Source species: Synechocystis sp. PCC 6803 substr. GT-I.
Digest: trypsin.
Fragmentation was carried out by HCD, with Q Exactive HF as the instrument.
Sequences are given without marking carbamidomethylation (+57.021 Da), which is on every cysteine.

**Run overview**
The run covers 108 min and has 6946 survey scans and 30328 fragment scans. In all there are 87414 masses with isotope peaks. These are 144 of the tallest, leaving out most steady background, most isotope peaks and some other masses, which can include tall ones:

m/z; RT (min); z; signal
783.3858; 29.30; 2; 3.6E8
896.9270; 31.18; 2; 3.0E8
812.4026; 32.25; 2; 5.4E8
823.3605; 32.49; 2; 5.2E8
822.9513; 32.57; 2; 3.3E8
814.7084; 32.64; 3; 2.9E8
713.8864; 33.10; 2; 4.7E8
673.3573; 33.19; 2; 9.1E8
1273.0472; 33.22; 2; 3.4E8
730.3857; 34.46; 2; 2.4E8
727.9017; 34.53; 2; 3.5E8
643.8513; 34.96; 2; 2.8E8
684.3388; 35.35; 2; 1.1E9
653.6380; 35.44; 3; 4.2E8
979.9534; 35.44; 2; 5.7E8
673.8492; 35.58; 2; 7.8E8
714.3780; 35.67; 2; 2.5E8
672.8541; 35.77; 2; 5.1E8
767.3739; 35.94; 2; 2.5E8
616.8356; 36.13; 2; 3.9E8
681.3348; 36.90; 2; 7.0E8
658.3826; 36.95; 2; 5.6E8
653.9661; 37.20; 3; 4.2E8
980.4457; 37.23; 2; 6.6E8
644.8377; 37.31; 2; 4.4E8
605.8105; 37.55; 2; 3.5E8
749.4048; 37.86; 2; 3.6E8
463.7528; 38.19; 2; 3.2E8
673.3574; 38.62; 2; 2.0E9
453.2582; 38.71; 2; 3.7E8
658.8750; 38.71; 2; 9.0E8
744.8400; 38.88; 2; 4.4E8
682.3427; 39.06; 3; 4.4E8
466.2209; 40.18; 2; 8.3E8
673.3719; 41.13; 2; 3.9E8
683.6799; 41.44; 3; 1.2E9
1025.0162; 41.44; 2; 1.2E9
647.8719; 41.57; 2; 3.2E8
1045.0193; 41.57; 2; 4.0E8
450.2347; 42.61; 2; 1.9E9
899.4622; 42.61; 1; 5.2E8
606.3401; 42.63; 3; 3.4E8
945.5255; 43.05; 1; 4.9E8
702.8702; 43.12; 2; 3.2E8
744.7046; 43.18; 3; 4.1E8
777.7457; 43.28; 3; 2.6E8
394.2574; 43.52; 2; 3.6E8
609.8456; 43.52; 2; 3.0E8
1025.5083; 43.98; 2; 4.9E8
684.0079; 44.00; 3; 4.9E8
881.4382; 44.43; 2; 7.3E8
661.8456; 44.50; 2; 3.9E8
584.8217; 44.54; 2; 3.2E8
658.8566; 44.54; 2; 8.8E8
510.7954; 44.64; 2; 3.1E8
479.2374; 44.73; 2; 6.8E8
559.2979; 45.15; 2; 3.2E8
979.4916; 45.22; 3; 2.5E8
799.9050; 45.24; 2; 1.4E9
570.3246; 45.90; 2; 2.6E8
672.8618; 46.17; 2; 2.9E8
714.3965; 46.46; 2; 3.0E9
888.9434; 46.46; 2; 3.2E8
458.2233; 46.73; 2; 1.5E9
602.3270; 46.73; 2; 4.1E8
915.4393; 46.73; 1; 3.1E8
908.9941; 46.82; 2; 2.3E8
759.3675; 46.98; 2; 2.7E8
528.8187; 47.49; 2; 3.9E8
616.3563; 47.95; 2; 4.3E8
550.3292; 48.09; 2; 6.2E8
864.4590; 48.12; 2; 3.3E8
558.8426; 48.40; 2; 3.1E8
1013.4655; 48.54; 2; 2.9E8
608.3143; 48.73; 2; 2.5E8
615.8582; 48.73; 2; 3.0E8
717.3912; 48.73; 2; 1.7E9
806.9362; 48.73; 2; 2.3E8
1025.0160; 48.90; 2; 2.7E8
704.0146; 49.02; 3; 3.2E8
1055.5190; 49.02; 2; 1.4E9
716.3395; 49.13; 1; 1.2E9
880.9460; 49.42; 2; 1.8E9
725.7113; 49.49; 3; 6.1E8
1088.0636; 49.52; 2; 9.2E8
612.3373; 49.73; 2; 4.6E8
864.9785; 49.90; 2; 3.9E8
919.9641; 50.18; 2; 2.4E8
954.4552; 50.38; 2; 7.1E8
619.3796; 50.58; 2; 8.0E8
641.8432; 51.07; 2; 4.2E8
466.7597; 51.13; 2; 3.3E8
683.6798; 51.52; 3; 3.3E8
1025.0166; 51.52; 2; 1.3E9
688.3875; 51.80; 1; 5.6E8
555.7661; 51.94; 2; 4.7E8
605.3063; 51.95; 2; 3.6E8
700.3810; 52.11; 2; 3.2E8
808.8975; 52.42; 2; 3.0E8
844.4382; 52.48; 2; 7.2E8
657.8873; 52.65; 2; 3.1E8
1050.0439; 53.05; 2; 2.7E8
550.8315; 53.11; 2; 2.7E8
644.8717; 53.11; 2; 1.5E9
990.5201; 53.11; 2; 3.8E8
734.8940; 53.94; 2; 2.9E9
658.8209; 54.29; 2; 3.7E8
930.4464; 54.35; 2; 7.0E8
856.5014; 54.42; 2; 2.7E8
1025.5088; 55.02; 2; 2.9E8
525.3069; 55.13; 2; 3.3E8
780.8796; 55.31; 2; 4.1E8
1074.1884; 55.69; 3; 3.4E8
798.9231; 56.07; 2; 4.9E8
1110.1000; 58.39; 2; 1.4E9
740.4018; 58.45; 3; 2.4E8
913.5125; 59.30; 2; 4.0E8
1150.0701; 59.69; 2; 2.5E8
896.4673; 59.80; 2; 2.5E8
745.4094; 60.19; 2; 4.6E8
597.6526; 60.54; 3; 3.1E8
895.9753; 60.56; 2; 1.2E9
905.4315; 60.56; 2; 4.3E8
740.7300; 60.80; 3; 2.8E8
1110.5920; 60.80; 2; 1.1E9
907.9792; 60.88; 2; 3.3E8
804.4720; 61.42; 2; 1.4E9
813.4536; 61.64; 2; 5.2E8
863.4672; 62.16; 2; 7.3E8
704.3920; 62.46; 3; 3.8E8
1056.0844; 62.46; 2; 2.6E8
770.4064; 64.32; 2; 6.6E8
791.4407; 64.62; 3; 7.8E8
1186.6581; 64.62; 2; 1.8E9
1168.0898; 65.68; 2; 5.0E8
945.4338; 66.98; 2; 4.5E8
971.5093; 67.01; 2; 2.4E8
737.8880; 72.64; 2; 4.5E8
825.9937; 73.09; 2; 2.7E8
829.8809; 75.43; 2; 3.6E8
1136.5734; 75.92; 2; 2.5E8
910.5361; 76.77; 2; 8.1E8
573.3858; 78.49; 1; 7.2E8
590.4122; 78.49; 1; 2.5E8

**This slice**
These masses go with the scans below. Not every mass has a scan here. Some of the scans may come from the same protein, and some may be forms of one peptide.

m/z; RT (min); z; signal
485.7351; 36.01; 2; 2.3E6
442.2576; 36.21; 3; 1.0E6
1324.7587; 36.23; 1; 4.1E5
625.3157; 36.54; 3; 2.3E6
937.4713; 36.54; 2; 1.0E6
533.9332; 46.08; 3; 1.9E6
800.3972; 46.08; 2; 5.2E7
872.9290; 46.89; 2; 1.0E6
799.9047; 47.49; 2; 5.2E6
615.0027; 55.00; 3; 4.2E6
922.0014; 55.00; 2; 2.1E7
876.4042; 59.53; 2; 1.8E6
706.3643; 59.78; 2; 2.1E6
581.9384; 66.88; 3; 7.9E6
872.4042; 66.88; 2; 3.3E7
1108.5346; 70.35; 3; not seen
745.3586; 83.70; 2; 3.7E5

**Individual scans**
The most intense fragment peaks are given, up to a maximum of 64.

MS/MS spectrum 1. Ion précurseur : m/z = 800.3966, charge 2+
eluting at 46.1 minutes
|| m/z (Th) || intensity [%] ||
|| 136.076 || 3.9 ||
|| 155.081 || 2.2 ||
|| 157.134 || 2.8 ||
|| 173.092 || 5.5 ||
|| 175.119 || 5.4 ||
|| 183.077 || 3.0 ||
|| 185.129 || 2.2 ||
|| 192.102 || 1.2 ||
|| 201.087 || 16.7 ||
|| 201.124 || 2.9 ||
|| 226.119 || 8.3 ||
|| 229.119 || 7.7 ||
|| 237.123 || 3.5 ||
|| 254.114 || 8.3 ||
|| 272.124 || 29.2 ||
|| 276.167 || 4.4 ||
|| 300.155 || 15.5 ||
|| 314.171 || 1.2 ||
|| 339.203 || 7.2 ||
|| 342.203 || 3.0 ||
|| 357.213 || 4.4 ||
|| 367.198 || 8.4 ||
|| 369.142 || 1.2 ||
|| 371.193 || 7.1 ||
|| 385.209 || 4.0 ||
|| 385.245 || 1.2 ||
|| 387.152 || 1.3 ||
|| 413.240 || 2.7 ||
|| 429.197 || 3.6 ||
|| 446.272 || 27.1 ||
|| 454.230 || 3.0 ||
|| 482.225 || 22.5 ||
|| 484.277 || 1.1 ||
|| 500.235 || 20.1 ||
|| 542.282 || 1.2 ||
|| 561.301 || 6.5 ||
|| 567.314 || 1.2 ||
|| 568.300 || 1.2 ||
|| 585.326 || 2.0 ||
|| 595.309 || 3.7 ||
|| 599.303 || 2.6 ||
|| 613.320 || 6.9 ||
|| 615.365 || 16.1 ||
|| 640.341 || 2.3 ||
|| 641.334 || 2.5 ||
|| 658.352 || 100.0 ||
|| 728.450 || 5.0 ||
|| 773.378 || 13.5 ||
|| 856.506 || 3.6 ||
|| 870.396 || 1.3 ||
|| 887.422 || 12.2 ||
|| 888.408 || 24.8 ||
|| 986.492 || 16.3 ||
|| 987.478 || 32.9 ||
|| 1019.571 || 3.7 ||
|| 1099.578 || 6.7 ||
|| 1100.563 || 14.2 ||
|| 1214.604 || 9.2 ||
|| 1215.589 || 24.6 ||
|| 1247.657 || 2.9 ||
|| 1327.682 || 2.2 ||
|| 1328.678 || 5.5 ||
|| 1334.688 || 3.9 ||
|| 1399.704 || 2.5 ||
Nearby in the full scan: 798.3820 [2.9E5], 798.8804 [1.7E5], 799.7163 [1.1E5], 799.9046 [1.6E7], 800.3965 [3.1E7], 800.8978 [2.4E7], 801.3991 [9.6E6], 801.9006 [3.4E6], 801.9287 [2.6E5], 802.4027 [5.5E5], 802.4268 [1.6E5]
Identified fragments:
175.119	y1 +R
276.167	y2 +T
446.272	y4 +GI
561.301	y5 +N[Deamidated]
658.352	y6 +P
773.378	y7 +D
888.408	y8 +N[Deamidated]
987.478	y9 +V
1100.563	y10 +I
1215.589	y11 +D
1328.678	y12 +L
1399.704	y13 +A
201.087	b2 +EA
272.124	b3 +A
385.209	b4 +L
500.235	b5 +D
613.320	b6 +I
640.341	y6-H2O
870.396	y8-H2O
183.077	b2-H2O
254.114	b3-H2O
367.198	b4-H2O
482.225	b5-H2O
595.309	b6-H2O
173.092	a2
357.213	a4
585.326	a6
157.134	internal AL-CO
185.129	internal AL
201.124	internal LD-CO
229.119	internal LD
300.155	internal ALD
342.203	internal LDI
371.193	internal AALD
413.240	internal ALDI
Suggested sequence: EAALDIVN[Deamidated]DPN[Deamidated]GITR, 95%
Protein: C-phycocyanin beta subunit (cpcB, Q54714)

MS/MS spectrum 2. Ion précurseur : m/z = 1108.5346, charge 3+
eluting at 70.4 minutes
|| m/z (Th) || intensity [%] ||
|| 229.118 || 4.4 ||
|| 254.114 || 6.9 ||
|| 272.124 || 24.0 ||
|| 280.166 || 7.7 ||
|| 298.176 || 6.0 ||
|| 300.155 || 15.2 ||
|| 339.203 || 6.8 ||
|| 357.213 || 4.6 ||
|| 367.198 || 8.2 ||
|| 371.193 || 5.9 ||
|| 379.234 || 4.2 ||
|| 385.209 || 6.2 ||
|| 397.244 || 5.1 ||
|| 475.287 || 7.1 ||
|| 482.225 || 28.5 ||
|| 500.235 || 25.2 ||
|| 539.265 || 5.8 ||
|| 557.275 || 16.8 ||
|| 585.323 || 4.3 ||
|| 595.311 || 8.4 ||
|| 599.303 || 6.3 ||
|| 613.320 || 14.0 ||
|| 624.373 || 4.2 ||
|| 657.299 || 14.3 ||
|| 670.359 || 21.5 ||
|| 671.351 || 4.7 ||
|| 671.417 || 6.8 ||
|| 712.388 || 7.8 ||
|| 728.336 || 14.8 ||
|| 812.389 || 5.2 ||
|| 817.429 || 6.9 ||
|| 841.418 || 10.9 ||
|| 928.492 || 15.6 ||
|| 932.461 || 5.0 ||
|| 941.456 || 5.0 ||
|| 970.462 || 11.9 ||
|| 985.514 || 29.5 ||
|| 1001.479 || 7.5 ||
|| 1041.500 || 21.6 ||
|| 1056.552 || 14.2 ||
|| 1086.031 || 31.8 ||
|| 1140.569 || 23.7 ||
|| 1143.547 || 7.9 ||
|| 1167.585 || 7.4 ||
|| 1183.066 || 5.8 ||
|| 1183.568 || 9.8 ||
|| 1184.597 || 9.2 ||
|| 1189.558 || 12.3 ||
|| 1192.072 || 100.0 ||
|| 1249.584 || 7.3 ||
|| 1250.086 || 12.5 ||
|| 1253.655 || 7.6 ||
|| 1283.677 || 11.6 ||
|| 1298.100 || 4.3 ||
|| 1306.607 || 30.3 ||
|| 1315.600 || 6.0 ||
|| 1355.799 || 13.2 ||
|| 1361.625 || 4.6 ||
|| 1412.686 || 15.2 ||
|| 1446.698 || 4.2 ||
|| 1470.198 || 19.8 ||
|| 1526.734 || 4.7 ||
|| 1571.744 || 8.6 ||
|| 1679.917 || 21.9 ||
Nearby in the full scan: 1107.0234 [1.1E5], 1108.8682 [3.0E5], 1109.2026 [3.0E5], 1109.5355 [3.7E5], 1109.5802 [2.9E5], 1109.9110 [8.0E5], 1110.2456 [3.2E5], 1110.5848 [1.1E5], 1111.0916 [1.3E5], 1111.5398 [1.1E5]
Against scan 1, the neutral mass is about 1723.80 Da heavier. Shared peaks include scan 1's b3, b4, b5 and b6.
Identified fragments:
657.299	y5
728.336	y6 +A
841.418	y7 +I
970.462	y8 +E
1041.500	y9 +A
1140.569	y10 +V
1253.655	y11 +I
1571.744	y14 +CSA
1086.031	y20++
1143.547	y21++ +N[Deamidated]
1192.072	y22++ +P
1249.584	y23++ +D
1306.607	y24++ +N
1412.686	y26++ +IV
1470.198	y27++ +D
1526.734	y28++ +L
272.124	b3 +EAA
385.209	b4 +L
500.235	b5 +D
613.320	b6 +I
712.388	b7 +V
941.456	b9 +ND
1183.066	y22-H2O++
1183.568	y22-NH3++
1298.100	y24-NH3++
254.114	b3-H2O
367.198	b4-H2O
482.225	b5-H2O
595.311	b6-H2O
357.213	a4
585.323	a6
229.118	internal LD
300.155	internal ALD
371.193	internal AALD
1250.086	y23++ iso1
Suggested sequence: EAALDIVNDPN[Deamidated]GITRGDCSAIVAEIAGYFDR, 98%
Protein: C-phycocyanin beta subunit (cpcB, Q54714)

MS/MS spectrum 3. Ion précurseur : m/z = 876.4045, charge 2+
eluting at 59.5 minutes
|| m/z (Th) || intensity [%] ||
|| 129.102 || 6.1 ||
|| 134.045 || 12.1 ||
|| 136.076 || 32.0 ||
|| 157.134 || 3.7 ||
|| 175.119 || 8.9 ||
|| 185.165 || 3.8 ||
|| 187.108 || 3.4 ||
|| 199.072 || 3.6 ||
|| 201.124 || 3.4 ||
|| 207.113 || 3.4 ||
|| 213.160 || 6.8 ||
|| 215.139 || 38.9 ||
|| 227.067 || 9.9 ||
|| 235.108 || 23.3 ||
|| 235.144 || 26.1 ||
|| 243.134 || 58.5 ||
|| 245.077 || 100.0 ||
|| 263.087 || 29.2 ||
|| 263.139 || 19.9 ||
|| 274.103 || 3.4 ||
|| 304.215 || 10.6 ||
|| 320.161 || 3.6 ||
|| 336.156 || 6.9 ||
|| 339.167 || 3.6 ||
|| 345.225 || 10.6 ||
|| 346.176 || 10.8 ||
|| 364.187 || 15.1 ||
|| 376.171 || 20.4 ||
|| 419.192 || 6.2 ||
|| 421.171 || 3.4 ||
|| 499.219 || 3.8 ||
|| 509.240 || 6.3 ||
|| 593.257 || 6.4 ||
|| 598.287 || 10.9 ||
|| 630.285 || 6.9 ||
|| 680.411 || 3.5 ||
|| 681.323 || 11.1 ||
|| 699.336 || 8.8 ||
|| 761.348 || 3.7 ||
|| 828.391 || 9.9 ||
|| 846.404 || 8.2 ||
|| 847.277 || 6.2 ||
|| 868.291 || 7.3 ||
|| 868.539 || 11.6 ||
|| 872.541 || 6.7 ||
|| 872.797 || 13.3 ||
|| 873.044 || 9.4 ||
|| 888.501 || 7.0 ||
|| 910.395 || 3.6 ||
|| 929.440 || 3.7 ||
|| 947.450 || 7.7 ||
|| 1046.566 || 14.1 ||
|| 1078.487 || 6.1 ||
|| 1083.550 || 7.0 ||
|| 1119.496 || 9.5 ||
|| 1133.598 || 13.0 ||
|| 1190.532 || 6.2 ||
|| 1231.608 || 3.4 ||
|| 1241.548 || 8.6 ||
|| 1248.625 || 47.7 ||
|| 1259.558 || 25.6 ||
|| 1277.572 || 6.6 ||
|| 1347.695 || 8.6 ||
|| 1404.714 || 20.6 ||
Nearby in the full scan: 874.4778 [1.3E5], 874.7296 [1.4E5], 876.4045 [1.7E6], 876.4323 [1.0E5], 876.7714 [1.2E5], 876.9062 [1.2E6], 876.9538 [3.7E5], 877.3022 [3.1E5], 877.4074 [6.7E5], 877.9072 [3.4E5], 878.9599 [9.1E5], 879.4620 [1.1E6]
Identified fragments:
134.045	y1 +D
263.087	y2 +E
376.171	y3 +L
263.139	b2 +YV
364.187	b3 +T
598.287	b5 +YA
699.336	b6 +T
846.404	b7 +F
947.450	b8 +T
1119.496	b10 +GD
1190.532	b11 +A
1277.572	b12 +S
245.077	y2-H2O
346.176	b3-H2O
509.240	b4-H2O
681.323	b6-H2O
828.391	b7-H2O
929.440	b8-H2O
1259.558	b12-H2O
235.144	a2
185.165	internal VL-CO
187.108	internal SV
201.124	internal VT
207.113	internal YA-CO
213.160	internal VL
215.139	internal LE-CO
235.108	internal YA
243.134	internal LE
274.103	internal TGD
320.161	internal ATF
336.156	internal TYA
421.171	internal FTGD
136.076	imm. Y
Suggested sequence: YVTYATFTGDASVLED, 99%
Protein: C-phycocyanin beta subunit (cpcB, Q54714)

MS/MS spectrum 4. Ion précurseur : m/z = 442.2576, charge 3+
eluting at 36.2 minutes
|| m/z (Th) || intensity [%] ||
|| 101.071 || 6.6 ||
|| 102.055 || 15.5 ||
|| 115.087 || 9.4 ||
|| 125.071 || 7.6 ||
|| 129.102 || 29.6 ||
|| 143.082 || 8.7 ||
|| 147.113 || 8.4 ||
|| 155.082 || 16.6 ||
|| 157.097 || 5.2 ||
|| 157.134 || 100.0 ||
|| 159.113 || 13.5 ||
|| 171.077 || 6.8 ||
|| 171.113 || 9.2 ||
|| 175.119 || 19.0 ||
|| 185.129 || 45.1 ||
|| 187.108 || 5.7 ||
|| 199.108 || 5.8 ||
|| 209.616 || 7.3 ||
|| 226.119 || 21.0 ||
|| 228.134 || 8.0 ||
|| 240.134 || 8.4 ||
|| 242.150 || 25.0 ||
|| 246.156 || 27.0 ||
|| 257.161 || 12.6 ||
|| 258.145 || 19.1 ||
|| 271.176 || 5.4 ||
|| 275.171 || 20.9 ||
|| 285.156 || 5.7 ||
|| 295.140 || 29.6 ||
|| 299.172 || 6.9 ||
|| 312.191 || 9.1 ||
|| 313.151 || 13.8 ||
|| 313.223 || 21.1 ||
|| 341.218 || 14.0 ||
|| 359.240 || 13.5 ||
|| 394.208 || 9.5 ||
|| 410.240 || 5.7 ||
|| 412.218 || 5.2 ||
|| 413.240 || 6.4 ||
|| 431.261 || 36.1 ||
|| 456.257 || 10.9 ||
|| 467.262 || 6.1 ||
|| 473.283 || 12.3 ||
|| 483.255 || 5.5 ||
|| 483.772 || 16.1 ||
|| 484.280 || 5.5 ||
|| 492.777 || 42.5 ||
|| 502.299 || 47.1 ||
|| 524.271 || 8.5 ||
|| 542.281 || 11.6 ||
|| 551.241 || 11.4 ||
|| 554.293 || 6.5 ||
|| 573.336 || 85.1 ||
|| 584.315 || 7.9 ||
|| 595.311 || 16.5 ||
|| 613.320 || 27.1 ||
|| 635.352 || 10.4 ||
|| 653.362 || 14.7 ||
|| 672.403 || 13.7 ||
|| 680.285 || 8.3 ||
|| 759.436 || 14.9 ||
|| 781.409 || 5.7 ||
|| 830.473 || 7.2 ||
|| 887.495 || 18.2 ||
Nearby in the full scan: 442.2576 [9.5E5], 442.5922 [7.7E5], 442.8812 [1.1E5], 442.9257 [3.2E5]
Identified fragments:
147.113	y1 +K
275.171	y2 +Q
431.261	y4 +GV
502.299	y5 +A
573.336	y6 +A
672.403	y7 +V
759.436	y8 +S
830.473	y9 +A
887.495	y10 +G
492.777	y11++ +P
185.129	b2 +AL
242.150	b3 +G
341.218	b4 +V
653.362	b8
129.102	y1-H2O
257.161	y2-H2O
258.145	y2-NH3
483.772	y11-H2O++
635.352	b8-H2O
157.134	a2
313.223	a4
115.087	internal AA-CO
143.082	internal AA
155.082	internal PG
157.097	internal GV
159.113	internal SV-CO
171.113	internal LG
187.108	internal SV
226.119	internal PGA
228.134	internal VQ
285.156	internal GVQ
299.172	internal VAAG
313.151	internal PGAS
412.218	internal PGASV
483.255	internal PGASVA
101.071	imm. Q
Suggested sequence: ALGVPGASVAAGVQK, 99%
Protein: C-phycocyanin beta subunit (cpcB, Q54714)

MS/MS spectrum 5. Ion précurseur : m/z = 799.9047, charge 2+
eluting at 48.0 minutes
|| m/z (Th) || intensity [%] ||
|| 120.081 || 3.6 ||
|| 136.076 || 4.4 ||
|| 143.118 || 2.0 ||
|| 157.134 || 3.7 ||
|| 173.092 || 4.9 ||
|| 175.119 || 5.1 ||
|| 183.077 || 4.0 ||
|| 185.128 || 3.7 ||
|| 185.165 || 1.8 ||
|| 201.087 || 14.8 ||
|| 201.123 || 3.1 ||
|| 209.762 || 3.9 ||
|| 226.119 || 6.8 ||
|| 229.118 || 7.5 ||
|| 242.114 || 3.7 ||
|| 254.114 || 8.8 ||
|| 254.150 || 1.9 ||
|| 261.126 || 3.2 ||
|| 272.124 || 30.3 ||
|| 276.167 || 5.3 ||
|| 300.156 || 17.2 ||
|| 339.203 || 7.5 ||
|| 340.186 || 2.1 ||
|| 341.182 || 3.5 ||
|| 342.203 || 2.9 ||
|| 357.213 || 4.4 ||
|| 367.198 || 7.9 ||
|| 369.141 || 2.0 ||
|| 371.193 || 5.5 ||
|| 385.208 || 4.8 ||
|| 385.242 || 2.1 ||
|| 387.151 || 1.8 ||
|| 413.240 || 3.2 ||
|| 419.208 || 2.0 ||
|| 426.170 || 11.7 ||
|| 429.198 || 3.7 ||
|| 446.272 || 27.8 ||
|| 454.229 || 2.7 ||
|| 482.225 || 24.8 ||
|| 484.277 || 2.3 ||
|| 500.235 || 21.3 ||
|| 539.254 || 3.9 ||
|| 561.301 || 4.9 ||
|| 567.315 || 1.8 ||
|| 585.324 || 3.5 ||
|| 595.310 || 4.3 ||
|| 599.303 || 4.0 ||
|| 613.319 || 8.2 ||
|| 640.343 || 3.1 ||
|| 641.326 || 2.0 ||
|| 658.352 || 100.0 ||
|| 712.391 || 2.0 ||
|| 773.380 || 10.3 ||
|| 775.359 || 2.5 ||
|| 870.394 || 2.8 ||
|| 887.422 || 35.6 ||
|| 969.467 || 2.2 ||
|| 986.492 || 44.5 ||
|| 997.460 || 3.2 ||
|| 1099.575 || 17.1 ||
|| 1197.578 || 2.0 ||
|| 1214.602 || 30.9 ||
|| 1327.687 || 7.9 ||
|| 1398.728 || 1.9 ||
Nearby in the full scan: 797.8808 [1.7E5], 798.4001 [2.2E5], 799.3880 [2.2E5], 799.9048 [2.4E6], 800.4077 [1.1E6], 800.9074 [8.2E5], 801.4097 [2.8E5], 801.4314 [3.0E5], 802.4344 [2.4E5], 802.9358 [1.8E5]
Compared with scan 1, this peptide measures about 0.98 Da lighter. Shared peaks include that scan's b5, b6, y1, y2, y4, y5, y6 and y7. Shifted by that mass: scan 1's y8 to 887.422, y9 to 986.492, y10 to 1099.575, y11 to 1214.602, y12 to 1327.687.
Identified fragments:
175.119	y1 +R
276.167	y2 +T
446.272	y4 +GI
561.301	y5 +N[Deamidated]
658.352	y6 +P
773.380	y7 +D
887.422	y8 +N
986.492	y9 +V
1099.575	y10 +I
1214.602	y11 +D
1327.687	y12 +L
1398.728	y13 +A
201.087	b2 +EA
272.124	b3 +A
385.208	b4 +L
500.235	b5 +D
613.319	b6 +I
712.391	b7 +V
640.343	y6-H2O
641.326	y6-NH3
870.394	y8-NH3
969.467	y9-NH3
1197.578	y11-NH3
183.077	b2-H2O
254.114	b3-H2O
367.198	b4-H2O
482.225	b5-H2O
595.310	b6-H2O
173.092	a2
357.213	a4
585.324	a6
157.134	internal AL-CO
185.128	internal AL
201.123	internal LD-CO
229.118	internal LD
300.156	internal ALD
342.203	internal LDI
371.193	internal AALD
413.240	internal ALDI
Suggested sequence: EAALDIVNDPN[Deamidated]GITR, 99%
Protein: C-phycocyanin beta subunit (cpcB, Q54714)

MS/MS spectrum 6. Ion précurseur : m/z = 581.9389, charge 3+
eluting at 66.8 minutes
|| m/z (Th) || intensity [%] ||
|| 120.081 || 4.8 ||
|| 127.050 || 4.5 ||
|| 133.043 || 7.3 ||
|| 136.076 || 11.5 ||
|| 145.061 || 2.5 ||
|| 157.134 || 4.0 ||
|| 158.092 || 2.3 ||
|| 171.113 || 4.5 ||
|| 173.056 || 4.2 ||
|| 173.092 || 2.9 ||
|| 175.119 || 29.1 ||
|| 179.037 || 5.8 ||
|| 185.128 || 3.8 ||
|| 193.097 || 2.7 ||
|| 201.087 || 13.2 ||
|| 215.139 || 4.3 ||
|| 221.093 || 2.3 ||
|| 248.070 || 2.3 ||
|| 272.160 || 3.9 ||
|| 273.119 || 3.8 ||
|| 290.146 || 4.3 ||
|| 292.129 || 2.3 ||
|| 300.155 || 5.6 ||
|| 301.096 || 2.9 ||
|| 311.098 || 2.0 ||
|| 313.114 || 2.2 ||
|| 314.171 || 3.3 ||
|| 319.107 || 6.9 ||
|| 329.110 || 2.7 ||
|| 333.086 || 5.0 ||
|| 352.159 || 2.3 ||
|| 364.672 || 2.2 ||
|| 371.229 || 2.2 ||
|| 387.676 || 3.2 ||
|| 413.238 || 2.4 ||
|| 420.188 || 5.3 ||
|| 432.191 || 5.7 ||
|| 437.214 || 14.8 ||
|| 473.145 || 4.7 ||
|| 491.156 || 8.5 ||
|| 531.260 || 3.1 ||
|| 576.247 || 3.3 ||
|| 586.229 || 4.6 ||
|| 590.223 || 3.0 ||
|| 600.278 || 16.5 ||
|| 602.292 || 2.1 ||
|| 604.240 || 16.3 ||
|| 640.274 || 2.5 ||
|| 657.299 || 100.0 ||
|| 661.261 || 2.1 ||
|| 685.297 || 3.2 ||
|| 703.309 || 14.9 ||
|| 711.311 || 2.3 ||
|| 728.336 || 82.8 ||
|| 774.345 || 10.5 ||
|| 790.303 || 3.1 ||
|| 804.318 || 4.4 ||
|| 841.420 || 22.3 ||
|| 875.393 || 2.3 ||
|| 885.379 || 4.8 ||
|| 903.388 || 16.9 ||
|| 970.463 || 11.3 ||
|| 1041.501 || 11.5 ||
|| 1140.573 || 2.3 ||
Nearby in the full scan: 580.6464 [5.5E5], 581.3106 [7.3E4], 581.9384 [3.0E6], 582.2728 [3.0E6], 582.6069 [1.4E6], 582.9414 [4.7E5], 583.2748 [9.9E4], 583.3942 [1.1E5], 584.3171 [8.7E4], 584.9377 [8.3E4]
Relative to scan 2, the neutral mass is about 1579.79 Da lighter. Recurring here: that scan's y5, y6, y7, y8, y9 and y10.
Identified fragments:
175.119	y1 +R
290.146	y2 +D
437.214	y3 +F
600.278	y4 +Y
657.299	y5 +G
728.336	y6 +A
364.672	y6++
841.420	y7 +I
970.463	y8 +E
1041.501	y9 +A
1140.573	y10 +V
173.056	b2 +GD
333.086	b3 +C
491.156	b5 +SA
604.240	b6 +I
703.309	b7 +V
774.345	b8 +A
903.388	b9 +E
158.092	y1-NH3
273.119	y2-NH3
420.188	y3-NH3
292.129	y4-NH3++
640.274	y5-NH3
711.311	y6-NH3
473.145	b5-H2O
586.229	b6-H2O
685.297	b7-H2O
885.379	b9-H2O
145.061	a2
576.247	a6
875.393	a9
157.134	internal AI-CO
171.113	internal VA
173.092	internal AE-CO
185.128	internal AI
193.097	internal GY-CO
201.087	internal AE
221.093	internal GY
248.070	internal CS
272.160	internal SAI
300.155	internal VAE
301.096	internal CSA-H2O
314.171	internal AEI
319.107	internal CSA
371.229	internal SAIV
413.238	internal IVAE
432.191	internal CSAI
120.081	imm. F
133.043	imm. C(cam)
136.076	imm. Y
Suggested sequence: GDCSAIVAEIAGYFDR, 99%
Protein: C-phycocyanin beta subunit (cpcB, Q54714)

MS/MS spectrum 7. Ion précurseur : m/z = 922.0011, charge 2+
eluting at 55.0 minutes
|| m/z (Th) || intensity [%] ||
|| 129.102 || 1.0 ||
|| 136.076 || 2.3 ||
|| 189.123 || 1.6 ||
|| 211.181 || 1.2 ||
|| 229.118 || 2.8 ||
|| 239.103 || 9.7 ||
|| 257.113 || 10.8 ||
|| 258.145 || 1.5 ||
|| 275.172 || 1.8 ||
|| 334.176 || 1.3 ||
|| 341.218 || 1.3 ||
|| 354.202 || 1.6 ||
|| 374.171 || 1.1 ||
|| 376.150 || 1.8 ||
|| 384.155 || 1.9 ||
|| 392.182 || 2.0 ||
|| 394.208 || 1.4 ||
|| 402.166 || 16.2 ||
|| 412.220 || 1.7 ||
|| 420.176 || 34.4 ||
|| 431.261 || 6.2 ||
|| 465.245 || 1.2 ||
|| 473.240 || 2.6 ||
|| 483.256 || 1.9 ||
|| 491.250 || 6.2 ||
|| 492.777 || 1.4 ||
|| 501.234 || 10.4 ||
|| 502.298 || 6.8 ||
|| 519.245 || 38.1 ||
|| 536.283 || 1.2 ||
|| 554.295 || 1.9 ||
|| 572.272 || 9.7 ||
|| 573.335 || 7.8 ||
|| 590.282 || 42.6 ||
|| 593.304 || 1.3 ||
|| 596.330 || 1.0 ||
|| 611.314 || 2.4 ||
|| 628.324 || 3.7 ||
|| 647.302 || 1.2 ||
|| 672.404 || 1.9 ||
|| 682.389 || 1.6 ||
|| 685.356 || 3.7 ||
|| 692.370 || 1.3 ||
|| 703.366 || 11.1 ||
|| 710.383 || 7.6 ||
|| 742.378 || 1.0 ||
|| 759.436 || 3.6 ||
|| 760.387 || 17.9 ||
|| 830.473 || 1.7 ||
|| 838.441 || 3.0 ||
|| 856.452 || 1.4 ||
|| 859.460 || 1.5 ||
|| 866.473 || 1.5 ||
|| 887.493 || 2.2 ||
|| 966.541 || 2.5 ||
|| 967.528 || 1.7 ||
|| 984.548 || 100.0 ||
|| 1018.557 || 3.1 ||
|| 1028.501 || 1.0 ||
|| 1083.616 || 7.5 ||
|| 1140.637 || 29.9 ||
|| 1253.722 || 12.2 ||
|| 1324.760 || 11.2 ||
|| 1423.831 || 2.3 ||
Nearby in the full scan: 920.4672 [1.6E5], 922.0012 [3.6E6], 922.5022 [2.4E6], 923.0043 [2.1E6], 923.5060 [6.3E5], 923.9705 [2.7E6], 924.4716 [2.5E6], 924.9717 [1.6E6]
Against scan 4, this peptide measures about 518.24 Da heavier. Recurring here: scan 4's y4, y5, y6, y7, y8, y9, y10 and y11++. Moved by the same mass: scan 4's b2 to 703.366 (b6 here), b3 to 760.387 (b7 here), b4 to 859.460 (b8 here).
Identified fragments:
275.172	y2 +QK
431.261	y4 +GV
502.298	y5 +A
573.335	y6 +A
672.404	y7 +V
759.436	y8 +S
830.473	y9 +A
887.493	y10 +G
984.548	y11 +P
492.777	y11++
1083.616	y12 +V
1140.637	y13 +G
1253.722	y14 +L
1324.760	y15 +A
1423.831	y16 +V
257.113	b2 +[Delta:H(2)C(2)]-ET
420.176	b3 +Y
519.245	b4 +V
590.282	b5 +A
703.366	b6 +L
760.387	b7 +G
859.460	b8 +V
129.102	y1-H2O
258.145	y2-NH3
966.541	y11-H2O
967.528	y11-NH3
239.103	b2-H2O
402.166	b3-H2O
501.234	b4-H2O
572.272	b5-H2O
685.356	b6-H2O
742.378	b7-H2O
229.118	a2
392.182	a3
491.250	a4
334.176	internal YVA
341.218	internal VALG
412.220	internal PGASV
483.256	internal PGASVA
136.076	imm. Y
Suggested sequence: [Delta:H(2)C(2)]-ETYVALGVPGASVAAGVQK, 90%
Protein: C-phycocyanin beta subunit (cpcB, Q54714)

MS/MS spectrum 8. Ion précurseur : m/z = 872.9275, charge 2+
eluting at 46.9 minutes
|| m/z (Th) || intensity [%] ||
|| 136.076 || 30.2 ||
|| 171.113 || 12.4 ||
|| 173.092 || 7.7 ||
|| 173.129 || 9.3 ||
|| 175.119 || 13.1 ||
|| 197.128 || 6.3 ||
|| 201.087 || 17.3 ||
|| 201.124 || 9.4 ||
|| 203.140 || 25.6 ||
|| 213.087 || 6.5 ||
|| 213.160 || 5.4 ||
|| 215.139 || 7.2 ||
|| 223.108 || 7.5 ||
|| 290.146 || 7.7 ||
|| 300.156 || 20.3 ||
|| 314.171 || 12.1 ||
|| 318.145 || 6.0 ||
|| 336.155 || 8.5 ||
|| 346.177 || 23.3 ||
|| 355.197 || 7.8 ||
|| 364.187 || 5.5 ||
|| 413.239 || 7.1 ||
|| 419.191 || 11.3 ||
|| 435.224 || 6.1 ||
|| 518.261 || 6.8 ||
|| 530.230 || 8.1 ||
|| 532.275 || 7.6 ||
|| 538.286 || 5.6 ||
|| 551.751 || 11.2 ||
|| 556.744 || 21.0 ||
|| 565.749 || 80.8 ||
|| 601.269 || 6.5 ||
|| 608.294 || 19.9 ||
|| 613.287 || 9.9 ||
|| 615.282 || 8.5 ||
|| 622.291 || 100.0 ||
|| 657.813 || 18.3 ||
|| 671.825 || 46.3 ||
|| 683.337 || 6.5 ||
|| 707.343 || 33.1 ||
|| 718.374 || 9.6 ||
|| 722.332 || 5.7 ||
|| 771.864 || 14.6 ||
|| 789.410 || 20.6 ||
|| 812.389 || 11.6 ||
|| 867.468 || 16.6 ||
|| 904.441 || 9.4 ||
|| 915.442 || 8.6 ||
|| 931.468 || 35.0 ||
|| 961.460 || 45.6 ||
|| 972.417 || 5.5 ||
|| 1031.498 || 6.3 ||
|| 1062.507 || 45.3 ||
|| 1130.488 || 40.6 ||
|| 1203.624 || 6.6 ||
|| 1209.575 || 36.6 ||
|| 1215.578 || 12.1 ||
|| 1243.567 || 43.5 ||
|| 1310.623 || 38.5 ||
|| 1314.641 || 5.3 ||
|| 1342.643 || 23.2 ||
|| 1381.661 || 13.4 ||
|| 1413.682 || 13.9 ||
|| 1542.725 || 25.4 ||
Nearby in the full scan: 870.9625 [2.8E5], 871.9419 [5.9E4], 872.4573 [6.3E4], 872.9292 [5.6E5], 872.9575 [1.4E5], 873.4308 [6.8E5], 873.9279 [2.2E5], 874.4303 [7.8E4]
Identified fragments:
175.119	y1 +R
290.146	y2 +D
419.191	y3 +E
532.275	y4 +L
718.374	y6 +SV
789.410	y7 +A
904.441	y8 +D
961.460	y9 +G
1062.507	y10 +T
1209.575	y11 +F
1310.623	y12 +T
1381.661	y13 +A
201.124	b2 +VT
364.187	b3 +Y
435.224	b4 +A
683.337	b6 +TF
346.177	b3-H2O
518.261	b5-H2O
173.129	a2
318.145	internal TYA-H2O
336.155	internal TYA
136.076	imm. Y
Suggested sequence: VTYATFTGDASVLEDR, 90%
Protein: C-phycocyanin beta subunit (cpcB, Q54714)

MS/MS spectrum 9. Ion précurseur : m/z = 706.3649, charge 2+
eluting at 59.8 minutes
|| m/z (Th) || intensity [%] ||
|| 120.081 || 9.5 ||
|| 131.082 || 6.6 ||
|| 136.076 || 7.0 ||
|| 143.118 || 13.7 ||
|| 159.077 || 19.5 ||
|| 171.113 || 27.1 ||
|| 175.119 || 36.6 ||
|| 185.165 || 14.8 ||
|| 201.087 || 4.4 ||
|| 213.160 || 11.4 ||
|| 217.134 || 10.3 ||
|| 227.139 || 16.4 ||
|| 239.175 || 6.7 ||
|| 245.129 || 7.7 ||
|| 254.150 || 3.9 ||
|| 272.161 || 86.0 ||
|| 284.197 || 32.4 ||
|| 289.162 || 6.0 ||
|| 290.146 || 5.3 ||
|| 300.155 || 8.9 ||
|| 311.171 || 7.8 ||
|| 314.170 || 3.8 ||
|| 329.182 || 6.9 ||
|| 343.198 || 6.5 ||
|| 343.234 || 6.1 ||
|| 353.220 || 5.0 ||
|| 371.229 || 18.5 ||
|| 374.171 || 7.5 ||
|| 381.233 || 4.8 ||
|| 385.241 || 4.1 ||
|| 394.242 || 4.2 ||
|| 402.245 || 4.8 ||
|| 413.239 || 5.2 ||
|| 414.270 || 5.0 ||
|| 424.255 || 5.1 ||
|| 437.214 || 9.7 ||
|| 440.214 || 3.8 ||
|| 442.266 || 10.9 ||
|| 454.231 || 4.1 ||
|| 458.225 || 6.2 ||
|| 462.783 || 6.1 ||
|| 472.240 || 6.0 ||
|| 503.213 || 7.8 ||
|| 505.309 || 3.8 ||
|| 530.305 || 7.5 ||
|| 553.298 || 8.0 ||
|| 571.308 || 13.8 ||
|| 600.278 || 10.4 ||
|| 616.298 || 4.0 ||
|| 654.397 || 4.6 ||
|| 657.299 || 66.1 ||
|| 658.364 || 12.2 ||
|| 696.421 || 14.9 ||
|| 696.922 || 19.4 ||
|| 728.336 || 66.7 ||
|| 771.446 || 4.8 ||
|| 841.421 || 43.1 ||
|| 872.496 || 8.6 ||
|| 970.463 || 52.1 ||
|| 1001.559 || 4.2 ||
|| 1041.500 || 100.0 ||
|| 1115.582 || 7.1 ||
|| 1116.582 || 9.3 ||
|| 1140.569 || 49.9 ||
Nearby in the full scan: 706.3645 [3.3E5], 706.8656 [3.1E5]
Relative to scan 6, the neutral mass is about 332.08 Da lighter. Shared peaks include that scan's y3, y4, y5, y6, y7, y8, y9 and y10. Shifted by that mass: that scan's b5 to 159.077 (b2 here), b6 to 272.161 (b3 here), b7 to 371.229 (b4 here), b8 to 442.266 (b5 here), b9 to 571.308 (b6 here).
Identified fragments:
175.119	y1 +R
290.146	y2 +D
437.214	y3 +F
600.278	y4 +Y
657.299	y5 +G
728.336	y6 +A
841.421	y7 +I
970.463	y8 +E
1041.500	y9 +A
1140.569	y10 +V
159.077	b2 +SA
272.161	b3 +I
371.229	b4 +V
442.266	b5 +A
571.308	b6 +E
254.150	b3-H2O
353.220	b4-H2O
424.255	b5-H2O
553.298	b6-H2O
131.082	a2
343.234	a4
414.270	a5
143.118	internal VA-CO
171.113	internal VA
185.165	internal IV-CO
201.087	internal AE
213.160	internal IV
284.197	internal AIV
300.155	internal VAE
314.170	internal AEI
413.239	internal IVAE
120.081	imm. F
136.076	imm. Y
Suggested sequence: SAIVAEIAGYFDR, 99%
Protein: C-phycocyanin beta subunit (cpcB, Q54714)

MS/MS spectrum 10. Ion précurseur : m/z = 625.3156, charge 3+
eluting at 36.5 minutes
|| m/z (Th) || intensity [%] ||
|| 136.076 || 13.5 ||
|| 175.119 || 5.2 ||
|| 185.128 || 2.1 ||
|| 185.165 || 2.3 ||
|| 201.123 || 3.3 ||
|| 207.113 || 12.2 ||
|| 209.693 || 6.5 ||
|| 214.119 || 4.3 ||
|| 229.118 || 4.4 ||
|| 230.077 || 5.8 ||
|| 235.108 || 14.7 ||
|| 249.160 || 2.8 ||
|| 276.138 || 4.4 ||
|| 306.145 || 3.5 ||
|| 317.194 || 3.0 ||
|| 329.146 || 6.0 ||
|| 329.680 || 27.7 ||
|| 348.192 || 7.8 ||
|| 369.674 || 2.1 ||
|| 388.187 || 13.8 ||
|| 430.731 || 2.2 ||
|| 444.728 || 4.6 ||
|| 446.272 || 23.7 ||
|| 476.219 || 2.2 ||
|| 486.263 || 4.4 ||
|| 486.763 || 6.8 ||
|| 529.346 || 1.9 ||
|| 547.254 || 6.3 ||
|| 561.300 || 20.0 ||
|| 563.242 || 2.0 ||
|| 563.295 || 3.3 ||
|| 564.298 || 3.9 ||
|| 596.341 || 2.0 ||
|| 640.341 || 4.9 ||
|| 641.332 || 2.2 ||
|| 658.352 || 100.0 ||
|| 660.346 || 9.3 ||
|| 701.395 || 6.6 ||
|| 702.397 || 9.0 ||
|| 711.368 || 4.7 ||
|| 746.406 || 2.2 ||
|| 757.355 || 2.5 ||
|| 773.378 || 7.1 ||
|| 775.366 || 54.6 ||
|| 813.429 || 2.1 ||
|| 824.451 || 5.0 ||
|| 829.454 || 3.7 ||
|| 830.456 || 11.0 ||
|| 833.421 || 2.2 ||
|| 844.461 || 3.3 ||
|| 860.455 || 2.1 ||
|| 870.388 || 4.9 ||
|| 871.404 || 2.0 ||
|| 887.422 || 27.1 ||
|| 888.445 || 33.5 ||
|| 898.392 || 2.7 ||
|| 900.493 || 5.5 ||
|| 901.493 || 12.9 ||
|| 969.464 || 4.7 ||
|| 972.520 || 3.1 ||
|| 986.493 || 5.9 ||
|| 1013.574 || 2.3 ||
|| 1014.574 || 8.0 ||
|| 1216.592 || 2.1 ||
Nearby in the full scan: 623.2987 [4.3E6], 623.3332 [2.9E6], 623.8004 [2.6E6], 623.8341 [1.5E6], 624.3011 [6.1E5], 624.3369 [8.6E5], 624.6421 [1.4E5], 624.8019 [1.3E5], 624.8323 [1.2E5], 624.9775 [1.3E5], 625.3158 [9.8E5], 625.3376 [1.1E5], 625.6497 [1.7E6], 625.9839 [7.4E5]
Compared with scan 1, the neutral mass is about 274.15 Da heavier. Shared peaks include that scan's y1, y4, y5, y6 and y7.
Identified fragments:
175.119	y1 +R
446.272	y4 +GIT
561.300	y5 +N[Deamidated]
658.352	y6 +P
329.680	y6++
773.378	y7 +D
887.422	y8 +N
986.493	y9 +V
276.138	b2 +M[Oxidation]K
476.219	b4 +EA
547.254	b5 +A
775.366	b7 +LD
388.187	b7++
888.445	b8 +I
444.728	b8++
1216.592	b11 +VND
640.341	y6-H2O
870.388	y8-NH3
969.464	y9-NH3
596.341	b6-CH4SO
711.368	b7-CH4SO
757.355	b7-H2O
824.451	b8-CH4SO
860.455	a8
185.128	internal AL
201.123	internal LD-CO
214.119	internal VN
229.118	internal LD
230.077	internal ND
329.146	internal VND
Suggested sequence: M[Oxidation]KEAALDIVNDPN[Deamidated]GITR, 99%
Protein: C-phycocyanin beta subunit (cpcB, Q54714)

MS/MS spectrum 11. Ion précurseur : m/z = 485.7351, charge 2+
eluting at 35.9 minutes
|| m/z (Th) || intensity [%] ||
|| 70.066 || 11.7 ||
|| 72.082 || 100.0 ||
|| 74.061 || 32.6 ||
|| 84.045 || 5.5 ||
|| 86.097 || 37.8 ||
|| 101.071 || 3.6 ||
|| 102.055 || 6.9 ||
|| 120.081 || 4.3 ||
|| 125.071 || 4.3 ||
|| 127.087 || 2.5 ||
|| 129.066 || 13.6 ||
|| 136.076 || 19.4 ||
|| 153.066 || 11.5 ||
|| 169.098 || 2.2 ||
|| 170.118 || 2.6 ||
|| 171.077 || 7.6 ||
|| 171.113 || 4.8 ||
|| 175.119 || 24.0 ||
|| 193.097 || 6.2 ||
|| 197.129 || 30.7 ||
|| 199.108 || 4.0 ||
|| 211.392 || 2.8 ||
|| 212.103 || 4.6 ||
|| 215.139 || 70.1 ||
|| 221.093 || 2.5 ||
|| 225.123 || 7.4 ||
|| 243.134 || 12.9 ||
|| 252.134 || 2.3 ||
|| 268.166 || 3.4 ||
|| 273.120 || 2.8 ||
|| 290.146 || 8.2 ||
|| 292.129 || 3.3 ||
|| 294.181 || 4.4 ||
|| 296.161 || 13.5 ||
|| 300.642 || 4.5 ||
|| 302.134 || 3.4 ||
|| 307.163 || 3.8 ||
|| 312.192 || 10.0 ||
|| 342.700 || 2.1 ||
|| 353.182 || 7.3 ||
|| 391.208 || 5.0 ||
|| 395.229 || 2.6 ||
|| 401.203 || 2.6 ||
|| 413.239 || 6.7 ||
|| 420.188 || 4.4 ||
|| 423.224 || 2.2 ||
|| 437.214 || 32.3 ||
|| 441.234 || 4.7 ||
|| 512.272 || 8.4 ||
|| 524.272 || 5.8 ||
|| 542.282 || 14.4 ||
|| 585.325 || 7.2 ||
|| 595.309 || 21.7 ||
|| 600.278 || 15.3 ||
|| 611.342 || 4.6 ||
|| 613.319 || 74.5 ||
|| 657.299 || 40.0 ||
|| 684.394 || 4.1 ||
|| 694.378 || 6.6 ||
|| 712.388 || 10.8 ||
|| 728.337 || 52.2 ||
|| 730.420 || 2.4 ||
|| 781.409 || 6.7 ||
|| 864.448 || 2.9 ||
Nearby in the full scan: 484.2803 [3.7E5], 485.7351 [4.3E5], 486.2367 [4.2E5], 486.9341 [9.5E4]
Compared with scan 9, this peptide measures about 441.26 Da lighter. Recurring here: that scan's y1, y2, y3, y4, y5 and y6.
Identified fragments:
175.119	y1 +R
290.146	y2 +D
437.214	y3 +F
600.278	y4 +Y
300.642	y4++
657.299	y5 +G
728.337	y6 +A
243.134	b2 +EI
273.120	y2-NH3
420.188	y3-NH3
292.129	y4-NH3++
225.123	b2-H2O
296.161	b3-H2O
353.182	b4-H2O
102.055	a1
215.139	a2
101.071	internal AG-CO
129.066	internal AG
193.097	internal GY-CO
221.093	internal GY
84.045	imm. E-H2O
86.097	imm. L/I
120.081	imm. F
136.076	imm. Y
Suggested sequence: EIAGYFDR, 99%
Protein: C-phycocyanin beta subunit (cpcB, Q54714)

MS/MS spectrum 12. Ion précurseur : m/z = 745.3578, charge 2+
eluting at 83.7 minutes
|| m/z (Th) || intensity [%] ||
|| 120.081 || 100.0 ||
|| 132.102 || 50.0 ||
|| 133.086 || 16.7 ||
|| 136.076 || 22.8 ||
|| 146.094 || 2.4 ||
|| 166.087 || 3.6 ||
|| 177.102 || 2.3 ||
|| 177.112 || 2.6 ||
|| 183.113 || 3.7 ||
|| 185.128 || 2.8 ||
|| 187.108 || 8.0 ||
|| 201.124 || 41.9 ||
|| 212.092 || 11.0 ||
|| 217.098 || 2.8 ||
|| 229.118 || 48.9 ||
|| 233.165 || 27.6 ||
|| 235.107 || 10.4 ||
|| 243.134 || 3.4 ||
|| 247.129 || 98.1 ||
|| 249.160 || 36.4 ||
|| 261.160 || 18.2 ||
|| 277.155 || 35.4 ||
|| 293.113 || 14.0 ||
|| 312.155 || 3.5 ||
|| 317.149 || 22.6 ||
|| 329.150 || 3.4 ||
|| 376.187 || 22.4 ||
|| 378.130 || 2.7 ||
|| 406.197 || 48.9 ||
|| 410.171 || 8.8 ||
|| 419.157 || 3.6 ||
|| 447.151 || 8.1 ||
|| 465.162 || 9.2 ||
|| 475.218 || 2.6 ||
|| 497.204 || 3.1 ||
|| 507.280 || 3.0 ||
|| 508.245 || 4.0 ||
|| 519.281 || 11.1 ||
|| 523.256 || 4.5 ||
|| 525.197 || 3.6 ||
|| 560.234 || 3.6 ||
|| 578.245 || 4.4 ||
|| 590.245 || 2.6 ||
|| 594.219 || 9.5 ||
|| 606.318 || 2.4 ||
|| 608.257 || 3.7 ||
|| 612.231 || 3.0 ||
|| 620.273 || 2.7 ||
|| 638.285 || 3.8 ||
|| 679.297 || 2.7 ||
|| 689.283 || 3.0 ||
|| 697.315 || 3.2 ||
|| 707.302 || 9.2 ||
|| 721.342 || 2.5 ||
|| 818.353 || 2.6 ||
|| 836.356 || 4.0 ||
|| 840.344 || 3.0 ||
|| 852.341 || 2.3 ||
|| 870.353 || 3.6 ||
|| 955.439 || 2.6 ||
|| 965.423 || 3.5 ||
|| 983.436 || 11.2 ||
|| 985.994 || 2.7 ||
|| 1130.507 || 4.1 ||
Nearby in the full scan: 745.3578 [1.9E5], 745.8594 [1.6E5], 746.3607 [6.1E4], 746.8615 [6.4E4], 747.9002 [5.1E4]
Identified fragments:
132.102	y1 +L
247.129	y2 +D
507.280	y4 +FL
277.155	b2 +IY
406.197	b3 +E
519.281	b4 +L
606.318	b5 +S
721.342	b6 +D
983.436	b8 +N[Deamidated]F
1130.507	b9 +F
229.118	y2-H2O
818.353	b7-H2O
965.423	b8-H2O
249.160	a2
955.439	a8
183.113	internal LS-H2O
201.124	internal LS
233.165	internal FL-CO
243.134	internal EL
261.160	internal FL
293.113	internal YE
376.187	internal FLD
378.130	internal DN[Deamidated]F
410.171	internal N[Deamidated]FF
465.162	internal SDN[Deamidated]F
523.256	internal N[Deamidated]FFL
525.197	internal DN[Deamidated]FF
120.081	imm. F
136.076	imm. Y
Suggested sequence: IYELSDN[Deamidated]FFLDL, 99%
Protein: Activator of photopigment and puc expression (slr1694, P74295)

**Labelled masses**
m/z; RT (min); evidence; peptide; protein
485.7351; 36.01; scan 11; EIAGYFDR; cpcB
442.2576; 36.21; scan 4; ALGVPGASVAAGVQK; cpcB
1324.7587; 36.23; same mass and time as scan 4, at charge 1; ALGVPGASVAAGVQK; cpcB
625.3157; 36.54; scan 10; M[Oxidation]KEAALDIVNDPN[Deamidated]GITR; cpcB
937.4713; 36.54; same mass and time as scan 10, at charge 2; M[Oxidation]KEAALDIVNDPN[Deamidated]GITR; cpcB
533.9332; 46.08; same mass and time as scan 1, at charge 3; EAALDIVN[Deamidated]DPN[Deamidated]GITR; cpcB
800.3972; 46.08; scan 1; EAALDIVN[Deamidated]DPN[Deamidated]GITR; cpcB
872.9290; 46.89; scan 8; VTYATFTGDASVLEDR; cpcB
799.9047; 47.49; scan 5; EAALDIVNDPN[Deamidated]GITR; cpcB
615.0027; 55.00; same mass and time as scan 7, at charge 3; [Delta:H(2)C(2)]-ETYVALGVPGASVAAGVQK; cpcB
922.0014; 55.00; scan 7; [Delta:H(2)C(2)]-ETYVALGVPGASVAAGVQK; cpcB
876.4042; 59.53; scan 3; YVTYATFTGDASVLED; cpcB
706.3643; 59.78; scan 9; SAIVAEIAGYFDR; cpcB
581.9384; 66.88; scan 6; GDCSAIVAEIAGYFDR; cpcB
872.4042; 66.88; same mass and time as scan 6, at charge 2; GDCSAIVAEIAGYFDR; cpcB
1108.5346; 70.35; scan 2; EAALDIVNDPN[Deamidated]GITRGDCSAIVAEIAGYFDR; cpcB
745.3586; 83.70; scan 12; IYELSDN[Deamidated]FFLDL; Activator of photopigment and puc expression (P74295)

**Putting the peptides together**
- Scans 1, 2, 3, 4, 5, 6, 7, 8, 9, 10 and 11: 10 peptides of C-phycocyanin beta subunit (cpcB, Q54714). These scans cover residues 92-108 and 115-166 of its 172 residues.